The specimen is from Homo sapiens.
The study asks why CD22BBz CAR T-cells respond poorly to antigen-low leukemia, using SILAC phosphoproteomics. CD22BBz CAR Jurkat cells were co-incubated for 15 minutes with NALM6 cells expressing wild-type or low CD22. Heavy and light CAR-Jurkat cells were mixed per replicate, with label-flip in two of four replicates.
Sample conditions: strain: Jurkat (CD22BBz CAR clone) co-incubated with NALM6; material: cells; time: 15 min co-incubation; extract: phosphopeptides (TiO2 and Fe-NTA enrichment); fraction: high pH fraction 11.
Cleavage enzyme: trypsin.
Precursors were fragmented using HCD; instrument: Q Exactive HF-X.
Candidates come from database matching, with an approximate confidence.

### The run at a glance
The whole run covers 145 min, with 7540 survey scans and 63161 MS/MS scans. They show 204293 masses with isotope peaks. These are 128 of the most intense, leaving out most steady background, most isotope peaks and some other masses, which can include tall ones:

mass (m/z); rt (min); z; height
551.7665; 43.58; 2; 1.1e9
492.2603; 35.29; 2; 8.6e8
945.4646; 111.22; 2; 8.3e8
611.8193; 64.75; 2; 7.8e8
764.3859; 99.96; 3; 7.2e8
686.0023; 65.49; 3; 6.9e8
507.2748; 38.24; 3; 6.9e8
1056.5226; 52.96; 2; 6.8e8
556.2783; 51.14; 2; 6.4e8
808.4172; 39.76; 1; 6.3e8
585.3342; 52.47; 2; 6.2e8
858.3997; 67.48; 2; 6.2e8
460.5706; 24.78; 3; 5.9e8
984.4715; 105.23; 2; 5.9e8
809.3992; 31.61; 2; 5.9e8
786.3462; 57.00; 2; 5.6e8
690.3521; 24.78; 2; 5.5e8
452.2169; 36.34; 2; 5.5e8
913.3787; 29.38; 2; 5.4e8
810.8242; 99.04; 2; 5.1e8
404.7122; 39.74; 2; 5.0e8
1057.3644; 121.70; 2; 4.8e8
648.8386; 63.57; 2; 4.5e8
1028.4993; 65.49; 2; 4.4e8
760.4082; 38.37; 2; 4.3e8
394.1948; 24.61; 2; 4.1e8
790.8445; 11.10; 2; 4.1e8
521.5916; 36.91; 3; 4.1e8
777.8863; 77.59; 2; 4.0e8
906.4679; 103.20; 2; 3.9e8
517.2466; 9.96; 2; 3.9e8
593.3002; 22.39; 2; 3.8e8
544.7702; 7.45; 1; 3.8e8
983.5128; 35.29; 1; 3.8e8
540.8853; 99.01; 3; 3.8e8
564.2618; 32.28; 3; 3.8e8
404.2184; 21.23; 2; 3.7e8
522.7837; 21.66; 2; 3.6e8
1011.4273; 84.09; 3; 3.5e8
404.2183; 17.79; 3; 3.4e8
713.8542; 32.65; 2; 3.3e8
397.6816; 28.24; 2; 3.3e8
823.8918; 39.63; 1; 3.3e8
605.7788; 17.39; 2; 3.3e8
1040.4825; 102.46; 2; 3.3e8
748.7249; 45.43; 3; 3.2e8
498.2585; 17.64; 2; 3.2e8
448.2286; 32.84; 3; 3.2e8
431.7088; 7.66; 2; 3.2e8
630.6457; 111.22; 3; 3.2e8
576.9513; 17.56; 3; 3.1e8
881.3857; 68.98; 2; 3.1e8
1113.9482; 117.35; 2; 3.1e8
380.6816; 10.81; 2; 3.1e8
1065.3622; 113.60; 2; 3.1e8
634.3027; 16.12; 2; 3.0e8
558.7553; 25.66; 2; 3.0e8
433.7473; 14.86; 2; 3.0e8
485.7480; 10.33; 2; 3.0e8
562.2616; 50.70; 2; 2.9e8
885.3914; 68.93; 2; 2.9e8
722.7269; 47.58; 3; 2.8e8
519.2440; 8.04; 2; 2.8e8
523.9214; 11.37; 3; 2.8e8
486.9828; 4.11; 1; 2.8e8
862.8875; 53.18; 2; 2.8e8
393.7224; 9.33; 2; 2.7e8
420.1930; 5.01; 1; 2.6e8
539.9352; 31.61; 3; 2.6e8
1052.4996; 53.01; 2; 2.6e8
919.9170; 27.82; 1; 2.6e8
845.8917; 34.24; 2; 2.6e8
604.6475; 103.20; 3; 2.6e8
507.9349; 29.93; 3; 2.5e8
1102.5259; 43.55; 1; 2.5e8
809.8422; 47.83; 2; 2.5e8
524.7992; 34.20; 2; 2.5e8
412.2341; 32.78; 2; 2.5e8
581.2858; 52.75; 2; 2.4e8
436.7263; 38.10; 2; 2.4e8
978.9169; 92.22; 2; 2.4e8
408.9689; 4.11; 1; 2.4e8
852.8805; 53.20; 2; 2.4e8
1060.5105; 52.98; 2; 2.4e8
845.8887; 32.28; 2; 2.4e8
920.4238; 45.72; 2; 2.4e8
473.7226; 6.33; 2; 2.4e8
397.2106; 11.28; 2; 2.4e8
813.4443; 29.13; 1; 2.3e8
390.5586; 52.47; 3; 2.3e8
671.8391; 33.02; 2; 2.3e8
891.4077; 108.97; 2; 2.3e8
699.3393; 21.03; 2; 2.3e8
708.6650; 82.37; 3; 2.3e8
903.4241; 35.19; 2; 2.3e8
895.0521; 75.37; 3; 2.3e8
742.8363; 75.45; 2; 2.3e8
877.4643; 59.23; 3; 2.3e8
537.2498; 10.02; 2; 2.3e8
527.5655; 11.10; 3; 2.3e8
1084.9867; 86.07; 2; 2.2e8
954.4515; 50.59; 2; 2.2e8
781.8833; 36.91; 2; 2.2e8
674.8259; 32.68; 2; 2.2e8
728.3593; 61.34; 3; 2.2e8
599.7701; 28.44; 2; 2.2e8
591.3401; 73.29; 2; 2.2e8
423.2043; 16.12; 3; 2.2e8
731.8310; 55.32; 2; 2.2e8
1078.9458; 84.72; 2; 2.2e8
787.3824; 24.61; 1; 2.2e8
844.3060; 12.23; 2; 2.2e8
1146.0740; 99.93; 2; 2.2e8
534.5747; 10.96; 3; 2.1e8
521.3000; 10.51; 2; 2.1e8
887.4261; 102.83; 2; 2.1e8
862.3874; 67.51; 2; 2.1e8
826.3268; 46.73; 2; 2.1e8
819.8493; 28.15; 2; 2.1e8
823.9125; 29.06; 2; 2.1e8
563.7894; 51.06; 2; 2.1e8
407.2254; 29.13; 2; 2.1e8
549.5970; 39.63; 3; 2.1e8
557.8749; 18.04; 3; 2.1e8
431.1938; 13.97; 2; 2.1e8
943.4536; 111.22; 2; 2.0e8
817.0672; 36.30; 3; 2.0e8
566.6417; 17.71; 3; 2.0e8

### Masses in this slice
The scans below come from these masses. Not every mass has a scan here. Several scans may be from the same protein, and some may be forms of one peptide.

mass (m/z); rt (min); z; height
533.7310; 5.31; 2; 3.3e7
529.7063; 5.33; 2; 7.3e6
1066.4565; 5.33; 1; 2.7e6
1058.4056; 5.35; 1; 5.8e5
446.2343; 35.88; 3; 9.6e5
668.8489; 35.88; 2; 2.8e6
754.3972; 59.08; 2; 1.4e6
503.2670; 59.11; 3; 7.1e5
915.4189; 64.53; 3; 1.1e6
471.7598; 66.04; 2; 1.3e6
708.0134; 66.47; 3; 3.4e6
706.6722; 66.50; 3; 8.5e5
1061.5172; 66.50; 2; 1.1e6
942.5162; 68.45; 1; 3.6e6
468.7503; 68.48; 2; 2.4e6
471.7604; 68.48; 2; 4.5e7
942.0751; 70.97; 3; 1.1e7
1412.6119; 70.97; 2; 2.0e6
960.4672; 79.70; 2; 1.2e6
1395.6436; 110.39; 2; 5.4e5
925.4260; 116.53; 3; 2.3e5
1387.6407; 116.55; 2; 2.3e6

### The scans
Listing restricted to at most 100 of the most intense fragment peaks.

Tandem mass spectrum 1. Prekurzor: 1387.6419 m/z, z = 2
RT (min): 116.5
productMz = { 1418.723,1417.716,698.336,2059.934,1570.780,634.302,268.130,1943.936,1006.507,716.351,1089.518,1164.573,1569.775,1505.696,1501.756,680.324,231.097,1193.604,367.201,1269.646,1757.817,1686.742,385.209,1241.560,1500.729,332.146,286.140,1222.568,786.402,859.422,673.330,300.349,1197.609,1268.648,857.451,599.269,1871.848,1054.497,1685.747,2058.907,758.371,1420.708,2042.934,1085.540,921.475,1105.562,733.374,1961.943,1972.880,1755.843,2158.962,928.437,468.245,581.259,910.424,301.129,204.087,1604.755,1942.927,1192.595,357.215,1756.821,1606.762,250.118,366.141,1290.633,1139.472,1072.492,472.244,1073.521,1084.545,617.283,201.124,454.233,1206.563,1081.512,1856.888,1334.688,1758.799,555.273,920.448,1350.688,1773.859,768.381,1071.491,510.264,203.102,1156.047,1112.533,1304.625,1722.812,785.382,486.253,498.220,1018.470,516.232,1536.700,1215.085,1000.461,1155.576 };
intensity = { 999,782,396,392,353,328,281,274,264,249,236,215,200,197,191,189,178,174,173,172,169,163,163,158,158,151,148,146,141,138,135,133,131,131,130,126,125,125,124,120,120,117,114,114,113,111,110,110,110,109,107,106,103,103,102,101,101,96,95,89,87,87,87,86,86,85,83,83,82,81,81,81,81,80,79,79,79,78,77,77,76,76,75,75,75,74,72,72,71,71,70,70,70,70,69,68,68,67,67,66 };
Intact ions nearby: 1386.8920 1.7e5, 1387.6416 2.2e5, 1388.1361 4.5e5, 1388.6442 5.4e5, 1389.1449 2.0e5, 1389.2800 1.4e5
Ion assignments: 634.302 y5, 733.374 y6 +V, 1006.507 y9 +SSV, 1105.562 y10 +V, 1192.595 y11 +S, 1417.716 y13 +PQ, 1685.747 y15 +ST[+79.9663], 1756.821 y16 +A, 2058.907 y19 +STN, 231.097 b2 +TE, 332.146 b3 +T, 516.232 b5 +PS, 617.283 b6 +T, 716.351 b7 +V, 1018.470 b10 +STN, 1089.518 b11 +A, 1500.729 y14-H3PO4, 498.220 b5-H2O, 599.269 b6-H2O, 698.336 b7-H2O, 785.382 b8-H2O, 1000.461 b10-H2O, 1071.491 b11-H2O, 1072.492 b11-NH3, 1757.817 b18-H3PO4, 1943.936 b20-H3PO4, 203.102 a2, 268.130 int TPS-H2O, 286.140 int TPS, 385.209 int PSTV, 472.244 int PSTVS, 1418.723 y13+i, 1686.742 y15+i
What it could be:
1. TETPSTVSTNAST[+79.9663]PQSVSSVVHYLAM (prob. 85%)
2. TETPSTVSTNAS[+79.9663]TPQSVSSVVHYLAM (prob. 10%)

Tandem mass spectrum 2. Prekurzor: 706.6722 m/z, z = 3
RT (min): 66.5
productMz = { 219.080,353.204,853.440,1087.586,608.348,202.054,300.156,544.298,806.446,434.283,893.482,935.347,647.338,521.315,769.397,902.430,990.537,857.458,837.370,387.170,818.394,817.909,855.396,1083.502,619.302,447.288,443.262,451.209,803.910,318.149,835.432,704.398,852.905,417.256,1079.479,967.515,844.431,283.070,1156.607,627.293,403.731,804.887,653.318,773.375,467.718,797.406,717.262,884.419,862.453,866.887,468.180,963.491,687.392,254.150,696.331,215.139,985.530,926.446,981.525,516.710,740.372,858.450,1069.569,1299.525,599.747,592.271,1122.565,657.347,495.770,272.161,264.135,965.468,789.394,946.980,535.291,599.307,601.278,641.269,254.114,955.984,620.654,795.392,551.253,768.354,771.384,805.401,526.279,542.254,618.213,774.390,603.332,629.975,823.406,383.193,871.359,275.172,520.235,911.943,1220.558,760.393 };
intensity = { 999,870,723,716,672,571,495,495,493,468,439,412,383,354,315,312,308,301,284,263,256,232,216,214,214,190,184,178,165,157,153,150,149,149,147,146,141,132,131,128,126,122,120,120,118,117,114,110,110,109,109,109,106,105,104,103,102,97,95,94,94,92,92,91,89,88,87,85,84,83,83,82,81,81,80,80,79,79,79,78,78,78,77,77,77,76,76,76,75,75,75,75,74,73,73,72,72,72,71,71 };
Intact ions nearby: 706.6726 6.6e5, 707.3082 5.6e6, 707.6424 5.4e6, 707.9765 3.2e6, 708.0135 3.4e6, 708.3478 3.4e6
Ion assignments: 275.172 y3 +GAK, 443.262 y5 +PA, 1079.479 y11, 300.156 b3 +LGE, 272.161 a3
What it could be:
1. LGELTM[+15.9949]QLHPVADSS[+79.9663]PAGAK (prob. 55%)
2. LGELTM[+15.9949]QLHPVADS[+79.9663]SPAGAK (prob. 35%)

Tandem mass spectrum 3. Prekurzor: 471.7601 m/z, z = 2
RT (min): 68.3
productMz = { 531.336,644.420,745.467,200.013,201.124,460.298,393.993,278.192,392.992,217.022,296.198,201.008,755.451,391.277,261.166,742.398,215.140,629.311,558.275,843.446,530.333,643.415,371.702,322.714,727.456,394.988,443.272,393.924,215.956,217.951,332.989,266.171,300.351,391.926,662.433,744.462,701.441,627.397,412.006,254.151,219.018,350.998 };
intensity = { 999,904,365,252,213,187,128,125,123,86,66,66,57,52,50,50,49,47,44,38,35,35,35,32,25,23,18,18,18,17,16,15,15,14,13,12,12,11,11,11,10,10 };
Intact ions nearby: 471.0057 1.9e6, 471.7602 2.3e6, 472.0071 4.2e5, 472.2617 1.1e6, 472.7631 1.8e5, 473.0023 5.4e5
Ion assignments: 278.192 y2 +PR[+6.0201], 391.277 y3 +L, 558.275 y4 +S[+79.9663], 629.311 y5 +A, 742.398 y6 +I, 371.702 y6^2, 843.446 y7 +T, 201.124 b2 +VT, 261.166 y2-NH3, 460.298 y4-H3PO4, 531.336 y5-H3PO4, 266.171 y5-H3PO4^2, 644.420 y6-H3PO4, 322.714 y6-H3PO4^2, 745.467 y7-H3PO4, 296.198 b3-H2O, 215.140 int TI
What it could be:
1. VTIAS[+79.9663]LPR[+6.0201] (prob. 99%)

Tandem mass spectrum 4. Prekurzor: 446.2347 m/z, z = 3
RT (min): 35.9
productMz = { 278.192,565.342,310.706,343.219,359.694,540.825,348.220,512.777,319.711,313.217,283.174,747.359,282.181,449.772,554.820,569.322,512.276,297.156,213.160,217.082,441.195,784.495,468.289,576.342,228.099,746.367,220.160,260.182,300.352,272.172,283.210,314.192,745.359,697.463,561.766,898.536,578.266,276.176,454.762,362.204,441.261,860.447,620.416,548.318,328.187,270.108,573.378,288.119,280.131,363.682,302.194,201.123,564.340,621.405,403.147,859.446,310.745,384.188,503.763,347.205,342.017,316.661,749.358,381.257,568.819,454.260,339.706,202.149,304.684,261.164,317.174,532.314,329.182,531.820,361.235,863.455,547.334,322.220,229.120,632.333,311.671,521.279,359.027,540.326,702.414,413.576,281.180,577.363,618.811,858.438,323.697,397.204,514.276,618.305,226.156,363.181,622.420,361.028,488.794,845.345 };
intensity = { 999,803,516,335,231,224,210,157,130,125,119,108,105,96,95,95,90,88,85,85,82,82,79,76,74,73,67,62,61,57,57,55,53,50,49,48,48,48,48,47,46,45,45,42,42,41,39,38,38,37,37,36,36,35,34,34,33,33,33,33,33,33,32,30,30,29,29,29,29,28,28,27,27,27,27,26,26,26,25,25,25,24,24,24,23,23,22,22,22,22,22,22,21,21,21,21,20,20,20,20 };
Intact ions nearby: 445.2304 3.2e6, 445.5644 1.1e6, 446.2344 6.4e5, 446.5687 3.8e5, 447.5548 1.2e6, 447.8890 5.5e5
Ion assignments: 381.257 y3 +SLR[+6.0201], 468.289 y4 +S, 565.342 y5 +P, 283.174 y5^2, 697.463 y6 +K[+4.0251], 784.495 y7 +S, 898.536 y8 +N, 449.772 y8^2, 547.334 y5-H2O, 548.318 y5-NH3, 441.261 y8-NH3^2, 540.825 y10-H3PO4^2, 576.342 y11-H3PO4^2, 228.099 b3-H3PO4, 413.576 precursor-H3PO4^3
What it could be:
1. SAS[+79.9663]LNSK[+4.0251]PSSLR[+6.0201] (prob. 98%)

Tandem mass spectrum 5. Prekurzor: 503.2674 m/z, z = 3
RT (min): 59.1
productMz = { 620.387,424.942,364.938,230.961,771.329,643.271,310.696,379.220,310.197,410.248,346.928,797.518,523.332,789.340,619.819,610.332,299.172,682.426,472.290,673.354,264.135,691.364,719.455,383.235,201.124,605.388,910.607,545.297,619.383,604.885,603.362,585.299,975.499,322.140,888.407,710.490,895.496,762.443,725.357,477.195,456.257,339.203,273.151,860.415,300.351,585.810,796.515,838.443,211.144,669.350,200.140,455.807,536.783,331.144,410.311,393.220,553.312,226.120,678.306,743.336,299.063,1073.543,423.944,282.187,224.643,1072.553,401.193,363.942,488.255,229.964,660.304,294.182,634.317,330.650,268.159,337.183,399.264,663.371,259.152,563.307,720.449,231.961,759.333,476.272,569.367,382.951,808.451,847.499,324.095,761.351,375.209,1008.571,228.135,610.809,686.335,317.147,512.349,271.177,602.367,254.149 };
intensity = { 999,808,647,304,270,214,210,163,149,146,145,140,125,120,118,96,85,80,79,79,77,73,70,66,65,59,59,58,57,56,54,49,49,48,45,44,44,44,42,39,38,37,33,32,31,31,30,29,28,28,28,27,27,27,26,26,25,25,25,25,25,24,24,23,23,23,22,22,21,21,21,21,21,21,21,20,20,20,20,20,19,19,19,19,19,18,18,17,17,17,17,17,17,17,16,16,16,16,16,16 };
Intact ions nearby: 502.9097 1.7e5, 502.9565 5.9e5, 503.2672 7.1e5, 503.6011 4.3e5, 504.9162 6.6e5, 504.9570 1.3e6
Ion assignments: 282.187 y2 +TR[+6.0201], 410.248 y3 +Q, 523.332 y4 +I, 620.387 y5 +P, 310.696 y5^2, 719.455 y6 +V, 847.499 y7 +Q, 310.197 b2 +R[+6.0201]F, 477.195 b3 +S[+79.9663], 331.144 b5^2 +PS, 789.340 b6 +Q, 888.407 b7 +V, 393.220 y3-NH3, 602.367 y5-H2O, 603.362 y5-NH3, 379.220 b3-H3PO4, 476.272 b4-H3PO4, 563.307 b5-H3PO4, 643.271 b5-H2O, 322.140 b5-H2O^2, 691.364 b6-H3PO4, 771.329 b6-H2O, 761.351 a6, 860.415 a7, 339.203 int PIQ
What it could be:
1. R[+6.0201]FS[+79.9663]PSQVPIQTR[+6.0201] (prob. 99%)

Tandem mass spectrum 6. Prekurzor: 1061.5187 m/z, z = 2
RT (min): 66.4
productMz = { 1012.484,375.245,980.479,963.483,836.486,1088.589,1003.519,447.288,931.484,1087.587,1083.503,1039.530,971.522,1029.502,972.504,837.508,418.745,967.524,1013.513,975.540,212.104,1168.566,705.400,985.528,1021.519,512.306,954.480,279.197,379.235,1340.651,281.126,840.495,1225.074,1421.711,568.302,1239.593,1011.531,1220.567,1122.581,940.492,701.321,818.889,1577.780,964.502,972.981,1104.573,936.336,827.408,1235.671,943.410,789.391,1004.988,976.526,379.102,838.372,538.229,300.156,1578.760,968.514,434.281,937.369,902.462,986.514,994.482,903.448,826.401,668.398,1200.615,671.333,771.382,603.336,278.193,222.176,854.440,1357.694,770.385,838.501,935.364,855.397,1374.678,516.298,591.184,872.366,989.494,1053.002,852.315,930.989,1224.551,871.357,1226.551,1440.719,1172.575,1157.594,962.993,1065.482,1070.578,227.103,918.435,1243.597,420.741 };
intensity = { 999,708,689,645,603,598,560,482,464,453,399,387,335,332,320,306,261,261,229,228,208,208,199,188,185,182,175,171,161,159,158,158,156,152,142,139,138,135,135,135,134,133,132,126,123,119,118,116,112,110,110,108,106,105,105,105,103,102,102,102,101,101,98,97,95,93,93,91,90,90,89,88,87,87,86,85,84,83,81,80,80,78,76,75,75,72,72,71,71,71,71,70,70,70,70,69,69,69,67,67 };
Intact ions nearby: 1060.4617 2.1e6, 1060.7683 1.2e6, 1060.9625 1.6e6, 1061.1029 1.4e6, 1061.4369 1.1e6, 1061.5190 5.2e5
Ion assignments: 222.176 y2 +AK[+4.0251], 279.197 y3 +G, 447.288 y5 +PA, 701.321 y7 +SS[+79.9663], 1083.503 y11, 1220.567 y12 +H, 855.397 y16^2, 1004.988 y19^2 +GEL, 300.156 b3 +LGE, 789.391 b7, 902.462 b8 +L, 1039.530 b9 +H, 1421.711 b13, 838.372 b15^2 +SS[+79.9663], 603.336 y7-H3PO4, 985.528 y11-H3PO4, 1065.482 y11-H2O, 1122.581 y12-H3PO4, 1235.671 y13-H3PO4, 972.981 y19-CH4SO^2, 771.382 b7-H2O, 1021.519 b9-H2O, 1577.780 b15-H3PO4, 1011.531 a9, 1053.002 precursor-NH3^2
What it could be:
1. LGELTM[+15.9949]QLHPVADSS[+79.9663]PAGAK[+4.0251] (prob. 85%)
2. LGELTM[+15.9949]QLHPVADS[+79.9663]SPAGAK[+4.0251] (prob. 15%)

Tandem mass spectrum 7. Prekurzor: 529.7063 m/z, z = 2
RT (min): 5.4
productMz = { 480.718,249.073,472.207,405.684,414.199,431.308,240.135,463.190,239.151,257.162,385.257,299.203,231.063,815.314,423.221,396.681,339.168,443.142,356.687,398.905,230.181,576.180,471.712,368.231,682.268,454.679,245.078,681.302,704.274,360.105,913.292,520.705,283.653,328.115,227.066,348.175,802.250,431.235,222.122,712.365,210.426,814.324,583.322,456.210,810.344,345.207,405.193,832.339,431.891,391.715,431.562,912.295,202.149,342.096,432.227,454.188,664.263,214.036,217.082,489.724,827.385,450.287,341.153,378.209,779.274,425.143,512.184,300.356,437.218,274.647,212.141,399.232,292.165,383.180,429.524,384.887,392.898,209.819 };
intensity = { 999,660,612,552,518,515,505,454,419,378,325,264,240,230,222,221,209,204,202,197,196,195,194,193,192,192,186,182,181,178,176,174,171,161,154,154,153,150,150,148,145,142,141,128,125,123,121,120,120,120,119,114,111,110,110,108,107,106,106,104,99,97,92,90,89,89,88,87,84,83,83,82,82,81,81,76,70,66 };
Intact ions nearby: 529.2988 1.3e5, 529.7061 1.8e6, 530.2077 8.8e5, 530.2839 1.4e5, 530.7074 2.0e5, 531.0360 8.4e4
Ion assignments: 249.073 y2 +DD, 802.250 y6, 257.162 b2 +KQ, 385.257 b3 +K, 681.302 b5 +T[+79.9663]D, 341.153 b5^2, 810.344 b6 +E, 463.190 b7^2 +D, 231.063 y2-H2O, 360.105 y3-H2O, 576.180 y5-H3PO4, 704.274 y6-H3PO4, 832.339 y7-H3PO4, 912.295 y7-H2O, 913.292 y7-NH3, 239.151 b2-H2O, 240.135 b2-NH3, 368.231 b3-NH3, 583.322 b5-H3PO4, 292.165 b5-H3PO4^2, 712.365 b6-H3PO4, 356.687 b6-H3PO4^2, 827.385 b7-H3PO4, 414.199 b7-H3PO4^2, 454.188 b7-H2O^2, 454.679 b7-NH3^2, 480.718 precursor-H3PO4^2, 520.705 precursor-H2O^2, 217.082 int DE-CO, 227.066 int DE-H2O, 245.078 int DE, 425.143 int KT[+79.9663]D
What it could be:
1. KQKT[+79.9663]DEDD (prob. 90%)

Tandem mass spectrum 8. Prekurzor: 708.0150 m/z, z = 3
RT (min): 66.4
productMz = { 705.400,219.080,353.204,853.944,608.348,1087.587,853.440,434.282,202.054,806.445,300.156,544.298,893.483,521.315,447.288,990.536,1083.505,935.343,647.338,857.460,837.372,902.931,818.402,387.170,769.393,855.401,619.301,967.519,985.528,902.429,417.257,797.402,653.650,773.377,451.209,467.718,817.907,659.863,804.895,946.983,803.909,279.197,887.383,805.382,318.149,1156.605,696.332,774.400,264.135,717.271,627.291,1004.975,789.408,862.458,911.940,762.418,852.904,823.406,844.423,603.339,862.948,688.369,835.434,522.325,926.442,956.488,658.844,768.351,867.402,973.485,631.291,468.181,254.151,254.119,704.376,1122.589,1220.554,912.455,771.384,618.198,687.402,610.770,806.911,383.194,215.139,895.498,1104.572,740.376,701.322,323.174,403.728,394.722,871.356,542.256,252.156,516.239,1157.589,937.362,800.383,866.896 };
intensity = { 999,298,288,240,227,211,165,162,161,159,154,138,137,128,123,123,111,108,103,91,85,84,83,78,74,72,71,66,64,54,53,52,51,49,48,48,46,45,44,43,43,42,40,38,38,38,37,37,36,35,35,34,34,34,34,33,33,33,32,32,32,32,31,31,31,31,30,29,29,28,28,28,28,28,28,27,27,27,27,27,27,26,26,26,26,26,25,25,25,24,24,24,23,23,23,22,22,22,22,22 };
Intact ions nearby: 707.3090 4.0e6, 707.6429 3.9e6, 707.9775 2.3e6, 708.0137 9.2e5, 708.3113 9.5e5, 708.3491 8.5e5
The same neutral mass as scan 6, in a different charge state and at about the same time. Shared peaks include that scan's b3, y3, y5, y7, y11, y12, y16^2 and y19^2.
Ion assignments: 279.197 y3 +GAK[+4.0251], 447.288 y5 +PA, 701.322 y7 +SS[+79.9663], 887.383 y9 +AD, 1083.505 y11 +PV, 542.256 y11^2, 1220.554 y12 +H, 855.401 y16^2, 911.940 y17^2 +L, 1004.975 y19^2 +GE, 300.156 b3 +LGE, 603.339 y7-H3PO4, 789.408 y9-H3PO4, 985.528 y11-H3PO4, 1122.589 y12-H3PO4, 823.406 y16-CH4SO^2, 862.948 y17-H3PO4^2, 902.931 y17-H2O^2
What it could be:
1. LGELTM[+15.9949]QLHPVADSS[+79.9663]PAGAK[+4.0251] (prob. 60%)
2. LGELTM[+15.9949]QLHPVADS[+79.9663]SPAGAK[+4.0251] (prob. 30%)

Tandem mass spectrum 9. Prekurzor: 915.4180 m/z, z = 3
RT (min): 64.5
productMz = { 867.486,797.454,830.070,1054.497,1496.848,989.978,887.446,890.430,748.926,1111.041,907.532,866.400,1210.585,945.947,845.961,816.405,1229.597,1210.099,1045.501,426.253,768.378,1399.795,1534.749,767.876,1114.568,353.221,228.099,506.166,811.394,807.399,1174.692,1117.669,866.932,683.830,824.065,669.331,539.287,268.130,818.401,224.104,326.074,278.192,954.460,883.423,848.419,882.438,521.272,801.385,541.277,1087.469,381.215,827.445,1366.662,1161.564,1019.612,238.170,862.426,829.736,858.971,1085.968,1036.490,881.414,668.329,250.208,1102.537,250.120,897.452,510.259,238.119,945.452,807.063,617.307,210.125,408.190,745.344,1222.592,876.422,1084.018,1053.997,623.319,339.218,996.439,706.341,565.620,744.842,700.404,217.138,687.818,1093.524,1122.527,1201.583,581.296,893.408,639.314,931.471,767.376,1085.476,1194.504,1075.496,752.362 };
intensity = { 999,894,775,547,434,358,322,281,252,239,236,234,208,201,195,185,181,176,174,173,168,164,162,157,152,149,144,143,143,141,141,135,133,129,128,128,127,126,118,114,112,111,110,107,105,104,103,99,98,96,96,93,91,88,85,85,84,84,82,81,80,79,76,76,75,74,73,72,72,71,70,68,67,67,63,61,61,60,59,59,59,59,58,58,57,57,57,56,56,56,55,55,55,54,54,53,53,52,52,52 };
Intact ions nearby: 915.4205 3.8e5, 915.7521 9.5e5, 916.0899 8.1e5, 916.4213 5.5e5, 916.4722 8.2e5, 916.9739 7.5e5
Ion assignments: 238.170 y2 +SK[+4.0251], 339.218 y3 +T, 426.253 y4 +S, 541.277 y5 +D, 669.331 y6 +Q, 816.405 y7 +F, 887.446 y8 +A, 1114.568 y10 +NI, 1229.597 y11 +D, 1366.662 y12 +H, 683.830 y12^2, 1534.749 y14 +PA, 767.876 y14^2, 811.394 y15^2 +S, 890.430 y17^2 +GT, 954.460 y18^2 +Q, 989.978 y19^2 +A, 1054.497 y20^2 +E, 1111.041 y21^2 +I, 1161.564 y22^2 +T, 1210.099 y23^2 +P, 807.063 y23^3, 326.074 b3 +S[+79.9663]AS, 881.414 y17-H2O^2, 945.452 y18-H2O^2, 945.947 y18-NH3^2, 1045.501 y20-H2O^2, 1102.537 y21-NH3^2, 1201.583 y23-NH3^2, 228.099 b3-H3PO4, 506.166 b5-H2O, 539.287 b6-H3PO4, 668.329 b7-H3PO4, 1194.504 b23-H2O^2, 768.378 y14^2+i, 807.399 y23^3+i
What it could be:
1. S[+79.9663]ASPTIEAQGTSPAHDNIAFQDSTSK[+4.0251] (prob. 50%)
2. SAS[+79.9663]PTIEAQGTSPAHDNIAFQDSTSK[+4.0251] (prob. 45%)

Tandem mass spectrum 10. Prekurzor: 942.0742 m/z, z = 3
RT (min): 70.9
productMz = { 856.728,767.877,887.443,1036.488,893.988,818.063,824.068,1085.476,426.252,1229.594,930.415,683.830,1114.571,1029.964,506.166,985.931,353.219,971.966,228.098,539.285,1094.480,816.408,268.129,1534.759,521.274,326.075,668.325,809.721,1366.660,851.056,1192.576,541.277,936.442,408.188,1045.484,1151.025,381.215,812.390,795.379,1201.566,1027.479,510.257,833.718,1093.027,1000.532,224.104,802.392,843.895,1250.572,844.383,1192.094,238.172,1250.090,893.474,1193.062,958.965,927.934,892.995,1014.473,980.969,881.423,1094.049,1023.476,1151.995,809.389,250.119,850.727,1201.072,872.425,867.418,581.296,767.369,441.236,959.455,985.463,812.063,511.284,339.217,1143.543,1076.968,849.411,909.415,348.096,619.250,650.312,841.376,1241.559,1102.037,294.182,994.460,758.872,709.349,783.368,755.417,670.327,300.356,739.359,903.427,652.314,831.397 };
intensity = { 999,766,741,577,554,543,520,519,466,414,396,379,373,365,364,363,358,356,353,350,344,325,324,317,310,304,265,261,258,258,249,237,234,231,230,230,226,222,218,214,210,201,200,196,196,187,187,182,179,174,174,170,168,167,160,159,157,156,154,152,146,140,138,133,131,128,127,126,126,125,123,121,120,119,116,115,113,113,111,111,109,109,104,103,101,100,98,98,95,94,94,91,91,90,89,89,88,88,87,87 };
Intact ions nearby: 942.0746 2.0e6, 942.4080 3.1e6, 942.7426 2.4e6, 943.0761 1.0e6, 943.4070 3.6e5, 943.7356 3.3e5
Ion assignments: 238.172 y2 +SK[+4.0251], 339.217 y3 +T, 426.252 y4 +S, 541.277 y5 +D, 816.408 y7 +FQ, 887.443 y8 +A, 1000.532 y9 +I, 1114.571 y10 +N, 1229.594 y11 +D, 1366.660 y12 +H, 683.830 y12^2, 1534.759 y14 +PA, 767.877 y14^2, 930.415 y17^2 +GTS[+79.9663], 1029.964 y19^2 +AQ, 1094.480 y20^2 +E, 1151.025 y21^2 +I, 1201.566 y22^2 +T, 1250.090 y23^2 +P, 833.718 y23^3, 326.075 b3 +SAS[+79.9663], 652.314 y6-NH3, 758.872 y14-H2O^2, 802.392 y15-H3PO4^2, 881.423 y17-H3PO4^2, 985.931 y18-NH3^2, 980.969 y19-H3PO4^2, 1045.484 y20-H3PO4^2, 1085.476 y20-H2O^2, 1102.037 y21-H3PO4^2, 1201.072 y23-H3PO4^2, 1241.559 y23-NH3^2, 228.098 b3-H3PO4, 506.166 b5-H2O, 539.285 b6-H3PO4, 619.250 b6-H2O, 668.325 b7-H3PO4, 739.359 b8-H3PO4, 867.418 b9-H3PO4, 909.415 precursor-H3PO4^3, 441.236 int PTIE
What it could be:
1. SAS[+79.9663]PTIEAQGTS[+79.9663]PAHDNIAFQDSTSK[+4.0251] (prob. 65%)
2. S[+79.9663]ASPTIEAQGTS[+79.9663]PAHDNIAFQDSTSK[+4.0251] (prob. 35%)

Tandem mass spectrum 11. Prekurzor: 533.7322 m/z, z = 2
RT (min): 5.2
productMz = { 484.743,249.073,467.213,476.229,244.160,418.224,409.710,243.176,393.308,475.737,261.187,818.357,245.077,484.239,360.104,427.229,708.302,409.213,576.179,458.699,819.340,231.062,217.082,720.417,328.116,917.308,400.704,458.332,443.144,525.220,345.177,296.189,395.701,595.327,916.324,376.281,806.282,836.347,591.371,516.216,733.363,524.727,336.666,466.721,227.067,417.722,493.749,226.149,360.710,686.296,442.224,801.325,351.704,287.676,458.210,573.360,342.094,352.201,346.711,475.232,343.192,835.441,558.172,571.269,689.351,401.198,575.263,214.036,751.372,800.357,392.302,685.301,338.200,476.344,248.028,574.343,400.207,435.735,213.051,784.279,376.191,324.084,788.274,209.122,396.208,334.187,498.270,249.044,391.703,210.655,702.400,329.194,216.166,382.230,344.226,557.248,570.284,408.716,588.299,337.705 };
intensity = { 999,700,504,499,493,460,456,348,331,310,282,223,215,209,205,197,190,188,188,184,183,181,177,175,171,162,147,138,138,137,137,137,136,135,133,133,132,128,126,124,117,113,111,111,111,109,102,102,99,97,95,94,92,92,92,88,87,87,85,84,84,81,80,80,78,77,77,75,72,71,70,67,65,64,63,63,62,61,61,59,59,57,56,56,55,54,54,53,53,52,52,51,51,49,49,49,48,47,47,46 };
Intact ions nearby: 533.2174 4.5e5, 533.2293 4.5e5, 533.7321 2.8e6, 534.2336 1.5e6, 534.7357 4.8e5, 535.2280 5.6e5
Against scan 7, this peptide measures about 8.05 Da heavier. The peaks in common include scan 7's y2. Moved by the same mass, divided by the ion's charge: that scan's b3 to 393.308, b5 to 689.351, b5^2 to 345.177, b7^2 to 467.213.
Ion assignments: 249.073 y2 +DD, 806.282 y6, 261.187 b2 +K[+4.0251]Q, 393.308 b3 +K[+4.0251], 689.351 b5 +T[+79.9663]D, 345.177 b5^2, 467.213 b7^2 +ED, 231.062 y2-H2O, 360.104 y3-H2O, 576.179 y5-H3PO4, 708.302 y6-H3PO4, 788.274 y6-H2O, 836.347 y7-H3PO4, 916.324 y7-H2O, 917.308 y7-NH3, 243.176 b2-H2O, 244.160 b2-NH3, 376.281 b3-NH3, 476.344 b4-H3PO4, 591.371 b5-H3PO4, 296.189 b5-H3PO4^2, 336.666 b5-NH3^2, 720.417 b6-H3PO4, 360.710 b6-H3PO4^2, 835.441 b7-H3PO4, 418.224 b7-H3PO4^2, 458.210 b7-H2O^2, 458.699 b7-NH3^2, 484.743 precursor-H3PO4^2, 524.727 precursor-H2O^2, 525.220 precursor-NH3^2, 217.082 int DE-CO, 227.067 int DE-H2O, 245.077 int DE
What it could be:
1. K[+4.0251]QK[+4.0251]T[+79.9663]DEDD (prob. 99%)

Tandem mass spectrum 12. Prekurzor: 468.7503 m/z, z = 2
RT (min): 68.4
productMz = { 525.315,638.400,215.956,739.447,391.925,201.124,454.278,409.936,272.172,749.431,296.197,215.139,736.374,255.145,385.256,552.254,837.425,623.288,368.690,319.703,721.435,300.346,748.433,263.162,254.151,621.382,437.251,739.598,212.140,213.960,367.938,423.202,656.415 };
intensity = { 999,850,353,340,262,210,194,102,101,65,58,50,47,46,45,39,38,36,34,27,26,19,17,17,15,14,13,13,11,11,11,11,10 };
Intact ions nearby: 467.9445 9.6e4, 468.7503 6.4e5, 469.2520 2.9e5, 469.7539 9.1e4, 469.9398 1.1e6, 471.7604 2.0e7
Against scan 3, this peptide measures about 6.02 Da lighter. Shared peaks include scan 3's b2. Moved by the same mass: that scan's y2 to 272.172, y3 to 385.256, y4 to 552.254, y5 to 623.288, y6 to 736.374.
Ion assignments: 272.172 y2 +PR, 385.256 y3 +L, 552.254 y4 +S[+79.9663], 623.288 y5 +A, 736.374 y6 +I, 368.690 y6^2, 837.425 y7 +T, 201.124 b2 +VT, 255.145 y2-NH3, 454.278 y4-H3PO4, 525.315 y5-H3PO4, 263.162 y5-H3PO4^2, 638.400 y6-H3PO4, 319.703 y6-H3PO4^2, 739.447 y7-H3PO4, 296.197 b3-H2O, 215.139 int TI
What it could be:
1. VTIAS[+79.9663]LPR (prob. 99%)

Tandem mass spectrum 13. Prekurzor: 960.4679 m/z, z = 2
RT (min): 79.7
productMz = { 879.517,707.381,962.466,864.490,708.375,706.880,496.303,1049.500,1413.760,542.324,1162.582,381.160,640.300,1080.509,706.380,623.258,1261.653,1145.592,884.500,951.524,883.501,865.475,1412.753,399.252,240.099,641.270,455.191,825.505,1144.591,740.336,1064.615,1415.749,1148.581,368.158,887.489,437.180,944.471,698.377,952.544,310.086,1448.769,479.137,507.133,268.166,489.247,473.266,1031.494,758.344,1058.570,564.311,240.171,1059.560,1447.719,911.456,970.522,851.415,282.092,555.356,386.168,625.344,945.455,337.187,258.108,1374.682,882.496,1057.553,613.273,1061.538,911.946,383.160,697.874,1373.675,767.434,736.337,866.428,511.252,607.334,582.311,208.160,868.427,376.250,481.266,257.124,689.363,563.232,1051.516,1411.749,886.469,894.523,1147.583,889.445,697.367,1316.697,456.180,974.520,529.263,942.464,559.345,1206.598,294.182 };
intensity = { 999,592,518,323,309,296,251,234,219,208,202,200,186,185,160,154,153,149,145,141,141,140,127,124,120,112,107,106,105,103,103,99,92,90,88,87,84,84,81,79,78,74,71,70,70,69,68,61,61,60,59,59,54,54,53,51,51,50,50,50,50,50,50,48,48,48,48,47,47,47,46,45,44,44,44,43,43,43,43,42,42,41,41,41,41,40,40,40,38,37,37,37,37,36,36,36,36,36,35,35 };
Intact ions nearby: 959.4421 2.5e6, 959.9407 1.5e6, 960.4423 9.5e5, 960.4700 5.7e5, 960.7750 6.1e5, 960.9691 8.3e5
Ion assignments: 376.250 y3 +PQK[+4.0251], 640.300 y5 +PS[+79.9663], 962.466 y8 +PPQ, 1049.500 y9 +S, 1162.582 y10 +I, 1261.653 y11 +V, 1447.719 y12 +W, 258.108 b2 +EQ, 386.168 b3 +Q, 758.344 b6 +SWV, 542.324 y5-H3PO4, 767.434 y7-H3PO4, 864.490 y8-H3PO4, 951.524 y9-H3PO4, 1031.494 y9-H2O, 1064.615 y10-H3PO4, 240.099 b2-H2O, 368.158 b3-H2O, 455.191 b4-H2O, 641.270 b5-H2O, 740.336 b6-H2O
What it could be:
1. EQQSWVISPPQPS[+79.9663]PQK[+4.0251] (prob. 99%)

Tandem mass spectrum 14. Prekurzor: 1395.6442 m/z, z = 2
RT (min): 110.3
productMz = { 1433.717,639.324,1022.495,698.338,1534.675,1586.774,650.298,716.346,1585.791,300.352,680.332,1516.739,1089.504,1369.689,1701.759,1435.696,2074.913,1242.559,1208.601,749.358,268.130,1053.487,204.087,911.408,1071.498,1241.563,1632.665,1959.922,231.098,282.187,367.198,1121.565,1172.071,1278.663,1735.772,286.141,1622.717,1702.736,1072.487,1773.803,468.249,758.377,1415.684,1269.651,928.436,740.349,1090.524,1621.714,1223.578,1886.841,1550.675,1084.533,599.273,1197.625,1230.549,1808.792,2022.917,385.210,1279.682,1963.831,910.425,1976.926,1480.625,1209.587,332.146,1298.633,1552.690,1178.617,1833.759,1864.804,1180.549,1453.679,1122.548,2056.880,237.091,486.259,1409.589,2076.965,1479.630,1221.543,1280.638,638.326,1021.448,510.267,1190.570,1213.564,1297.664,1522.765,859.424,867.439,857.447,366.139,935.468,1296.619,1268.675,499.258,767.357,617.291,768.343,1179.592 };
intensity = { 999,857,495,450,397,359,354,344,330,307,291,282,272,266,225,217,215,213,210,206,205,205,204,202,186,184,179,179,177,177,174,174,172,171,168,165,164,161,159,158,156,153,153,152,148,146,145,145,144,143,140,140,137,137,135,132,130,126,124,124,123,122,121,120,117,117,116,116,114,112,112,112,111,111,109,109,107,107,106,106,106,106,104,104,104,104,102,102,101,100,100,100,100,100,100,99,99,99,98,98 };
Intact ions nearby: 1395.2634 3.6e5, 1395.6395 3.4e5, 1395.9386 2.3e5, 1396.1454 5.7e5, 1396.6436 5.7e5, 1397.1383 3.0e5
Relative to scan 1, this peptide measures about 16.00 Da heavier. Recurring here: scan 1's b2, b3, b7 and b11. Shifted by that mass: scan 1's y5 to 650.298, y9 to 1022.495, y10 to 1121.565, y11 to 1208.601, y13 to 1433.717.
Ion assignments: 237.091 y2 +AM[+15.9949], 650.298 y5 +HYL, 935.468 y8 +SVV, 1022.495 y9 +S, 1121.565 y10 +V, 1208.601 y11 +S, 1433.717 y13 +PQ, 1701.759 y15 +ST[+79.9663], 1886.841 y17 +NA, 2074.913 y19 +ST, 231.098 b2 +TE, 332.146 b3 +T, 716.346 b7, 1089.504 b11, 1516.739 y14-H3PO4, 1976.926 y19-H3PO4, 1221.543 y23-NH3^2, 599.273 b6-H2O, 698.338 b7-H2O, 1071.498 b11-H2O, 1072.487 b11-NH3, 1090.524 b22-H3PO4^2, 1172.071 b23-H3PO4^2, 268.130 int TPS-H2O, 286.141 int TPS, 385.210 int PSTV
What it could be:
1. TETPSTVSTNAST[+79.9663]PQSVSSVVHYLAM[+15.9949] (prob. 85%)
2. TETPSTVSTNAS[+79.9663]TPQSVSSVVHYLAM[+15.9949] (prob. 5%)

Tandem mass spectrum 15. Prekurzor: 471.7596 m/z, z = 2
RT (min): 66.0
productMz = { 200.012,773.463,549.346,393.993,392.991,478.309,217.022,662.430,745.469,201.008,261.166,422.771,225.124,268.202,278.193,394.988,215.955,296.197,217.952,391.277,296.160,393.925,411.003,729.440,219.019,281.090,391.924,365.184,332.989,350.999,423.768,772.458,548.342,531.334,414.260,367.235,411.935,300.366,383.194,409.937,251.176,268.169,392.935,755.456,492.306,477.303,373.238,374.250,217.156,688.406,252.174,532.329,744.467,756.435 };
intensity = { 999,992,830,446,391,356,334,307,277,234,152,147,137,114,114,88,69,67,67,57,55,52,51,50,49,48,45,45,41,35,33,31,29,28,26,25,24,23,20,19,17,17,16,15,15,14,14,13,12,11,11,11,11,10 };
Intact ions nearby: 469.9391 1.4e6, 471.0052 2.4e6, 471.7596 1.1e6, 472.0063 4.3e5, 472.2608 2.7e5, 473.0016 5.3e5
Ion assignments: 278.193 y2 +PR[+6.0201], 391.277 y3 +L, 478.309 y4 +S, 549.346 y5 +A, 662.430 y6 +I, 281.090 b2 +VT[+79.9663], 261.166 y2-NH3, 374.250 y3-NH3, 531.334 y5-H2O, 745.469 y7-H3PO4, 373.238 y7-H3PO4^2, 296.197 b3-H3PO4, 367.235 b4-H3PO4, 422.771 precursor-H3PO4^2
What it could be:
1. VT[+79.9663]IASLPR[+6.0201] (prob. 99%)

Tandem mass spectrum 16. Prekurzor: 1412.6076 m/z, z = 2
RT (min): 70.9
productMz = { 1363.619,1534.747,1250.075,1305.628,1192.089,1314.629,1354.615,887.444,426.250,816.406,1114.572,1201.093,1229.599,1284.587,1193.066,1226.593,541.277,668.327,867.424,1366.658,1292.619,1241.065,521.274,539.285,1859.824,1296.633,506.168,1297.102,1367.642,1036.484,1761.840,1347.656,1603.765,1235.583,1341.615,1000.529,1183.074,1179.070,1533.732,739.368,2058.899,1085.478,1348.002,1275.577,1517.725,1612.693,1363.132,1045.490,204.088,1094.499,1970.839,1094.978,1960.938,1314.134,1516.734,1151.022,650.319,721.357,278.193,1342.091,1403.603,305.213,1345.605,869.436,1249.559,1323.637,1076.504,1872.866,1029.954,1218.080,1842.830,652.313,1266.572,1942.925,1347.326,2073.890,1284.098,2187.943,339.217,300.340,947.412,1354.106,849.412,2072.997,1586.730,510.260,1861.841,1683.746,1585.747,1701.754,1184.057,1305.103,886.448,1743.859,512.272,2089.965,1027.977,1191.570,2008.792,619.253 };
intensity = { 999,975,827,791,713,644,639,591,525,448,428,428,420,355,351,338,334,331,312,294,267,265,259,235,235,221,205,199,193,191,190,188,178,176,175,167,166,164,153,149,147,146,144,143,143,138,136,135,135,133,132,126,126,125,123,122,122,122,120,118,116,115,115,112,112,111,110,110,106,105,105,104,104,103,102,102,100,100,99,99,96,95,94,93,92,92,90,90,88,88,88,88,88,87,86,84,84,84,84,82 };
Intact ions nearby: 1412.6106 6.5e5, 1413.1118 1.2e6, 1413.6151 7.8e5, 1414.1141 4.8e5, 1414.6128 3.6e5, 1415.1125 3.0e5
Ion assignments: 339.217 y3 +TSK[+4.0251], 426.250 y4 +S, 541.277 y5 +D, 816.406 y7 +FQ, 887.444 y8 +A, 1000.529 y9 +I, 1114.572 y10 +N, 1229.599 y11 +D, 1366.658 y12 +H, 1534.747 y14 +PA, 1701.754 y15 +S[+79.9663], 1859.824 y17 +GT, 2058.899 y19 +AQ, 1029.954 y19^2, 2187.943 y20 +E, 1151.022 y21^2 +I, 1250.075 y23^2 +PT, 2008.792 b19, 652.313 y6-NH3, 869.436 y8-H2O, 1516.734 y14-H2O, 1517.725 y14-NH3, 1603.765 y15-H3PO4, 1683.746 y15-H2O, 1761.840 y17-H3PO4, 1970.839 y18-NH3, 1960.938 y19-H3PO4, 2089.965 y20-H3PO4, 1045.490 y20-H3PO4^2, 1085.478 y20-H2O^2, 1201.093 y23-H3PO4^2, 1241.065 y23-H2O^2, 1284.587 y24-H3PO4^2, 506.168 b5-H2O, 539.285 b6-H3PO4, 619.253 b6-H2O, 668.327 b7-H3PO4, 739.368 b8-H3PO4, 867.424 b9-H3PO4, 1363.619 precursor-H3PO4^2, 1403.603 precursor-H2O^2, 512.272 int PTIEA
What it could be:
1. SAS[+79.9663]PTIEAQGTS[+79.9663]PAHDNIAFQDSTSK[+4.0251] (prob. 95%)

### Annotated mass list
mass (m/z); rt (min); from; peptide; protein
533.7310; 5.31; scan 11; K[+4.0251]QK[+4.0251]T[+79.9663]DEDD; PTMA
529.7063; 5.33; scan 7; KQKT[+79.9663]DEDD; PTMA
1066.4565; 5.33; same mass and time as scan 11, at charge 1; K[+4.0251]QK[+4.0251]T[+79.9663]DEDD; PTMA
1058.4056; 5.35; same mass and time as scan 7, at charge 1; KQKT[+79.9663]DEDD; PTMA
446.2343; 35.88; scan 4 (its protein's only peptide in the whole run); SAS[+79.9663]LNSK[+4.0251]PSSLR[+6.0201]; IRAG2 (rests on one peptide)
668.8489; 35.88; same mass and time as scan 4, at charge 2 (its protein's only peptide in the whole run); SAS[+79.9663]LNSK[+4.0251]PSSLR[+6.0201]; IRAG2 (rests on one peptide)
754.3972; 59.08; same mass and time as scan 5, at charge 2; R[+6.0201]FS[+79.9663]PSQVPIQTR[+6.0201]; CAMSAP2
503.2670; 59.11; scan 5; R[+6.0201]FS[+79.9663]PSQVPIQTR[+6.0201]; CAMSAP2
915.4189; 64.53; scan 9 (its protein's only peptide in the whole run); S[+79.9663]ASPTIEAQGTSPAHDNIAFQDSTSK[+4.0251] (site uncertain); IRAG2 (rests on one peptide)
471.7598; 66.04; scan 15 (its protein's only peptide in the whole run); VT[+79.9663]IASLPR[+6.0201]; IRAG2 (rests on one peptide)
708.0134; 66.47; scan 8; LGELTM[+15.9949]QLHPVADSS[+79.9663]PAGAK[+4.0251] (site uncertain); BACC1
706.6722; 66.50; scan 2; LGELTM[+15.9949]QLHPVADSS[+79.9663]PAGAK (site uncertain); BACC1
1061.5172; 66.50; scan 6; LGELTM[+15.9949]QLHPVADSS[+79.9663]PAGAK[+4.0251] (site uncertain); BACC1
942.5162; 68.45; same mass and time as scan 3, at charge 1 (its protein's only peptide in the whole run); VTIAS[+79.9663]LPR[+6.0201]; IRAG2 (rests on one peptide)
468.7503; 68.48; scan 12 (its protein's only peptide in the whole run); VTIAS[+79.9663]LPR; IRAG2 (rests on one peptide)
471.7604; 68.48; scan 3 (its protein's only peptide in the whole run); VTIAS[+79.9663]LPR[+6.0201]; IRAG2 (rests on one peptide)
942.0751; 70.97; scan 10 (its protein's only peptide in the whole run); SAS[+79.9663]PTIEAQGTS[+79.9663]PAHDNIAFQDSTSK[+4.0251] (site uncertain); IRAG2 (rests on one peptide)
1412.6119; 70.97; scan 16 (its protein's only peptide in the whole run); SAS[+79.9663]PTIEAQGTS[+79.9663]PAHDNIAFQDSTSK[+4.0251]; IRAG2 (rests on one peptide)
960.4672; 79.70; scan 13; EQQSWVISPPQPS[+79.9663]PQK[+4.0251]; CAMSAP2
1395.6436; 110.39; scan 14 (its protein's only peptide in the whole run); TETPSTVSTNAST[+79.9663]PQSVSSVVHYLAM[+15.9949] (site uncertain); BAZ1A (rests on one peptide)
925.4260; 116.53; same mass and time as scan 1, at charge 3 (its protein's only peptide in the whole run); TETPSTVSTNAST[+79.9663]PQSVSSVVHYLAM (site uncertain); BAZ1A (rests on one peptide)
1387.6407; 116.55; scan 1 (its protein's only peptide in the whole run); TETPSTVSTNAST[+79.9663]PQSVSSVVHYLAM (site uncertain); BAZ1A (rests on one peptide)

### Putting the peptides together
- Scans 3, 4, 9, 10, 12, 15 and 16: 3 peptides of Inositol 1,4,5-triphosphate receptor associated 2 (IRAG2, Q12912). These scans cover residues 129-154, 361-372 and 374-381 of its 555 residues.
- Scans 5 and 13: 2 peptides of Calmodulin-regulated spectrin-associated protein 2 (CAMSAP2, Q08AD1). These scans cover residues 924-939 and 1017-1028 of its 1489 residues.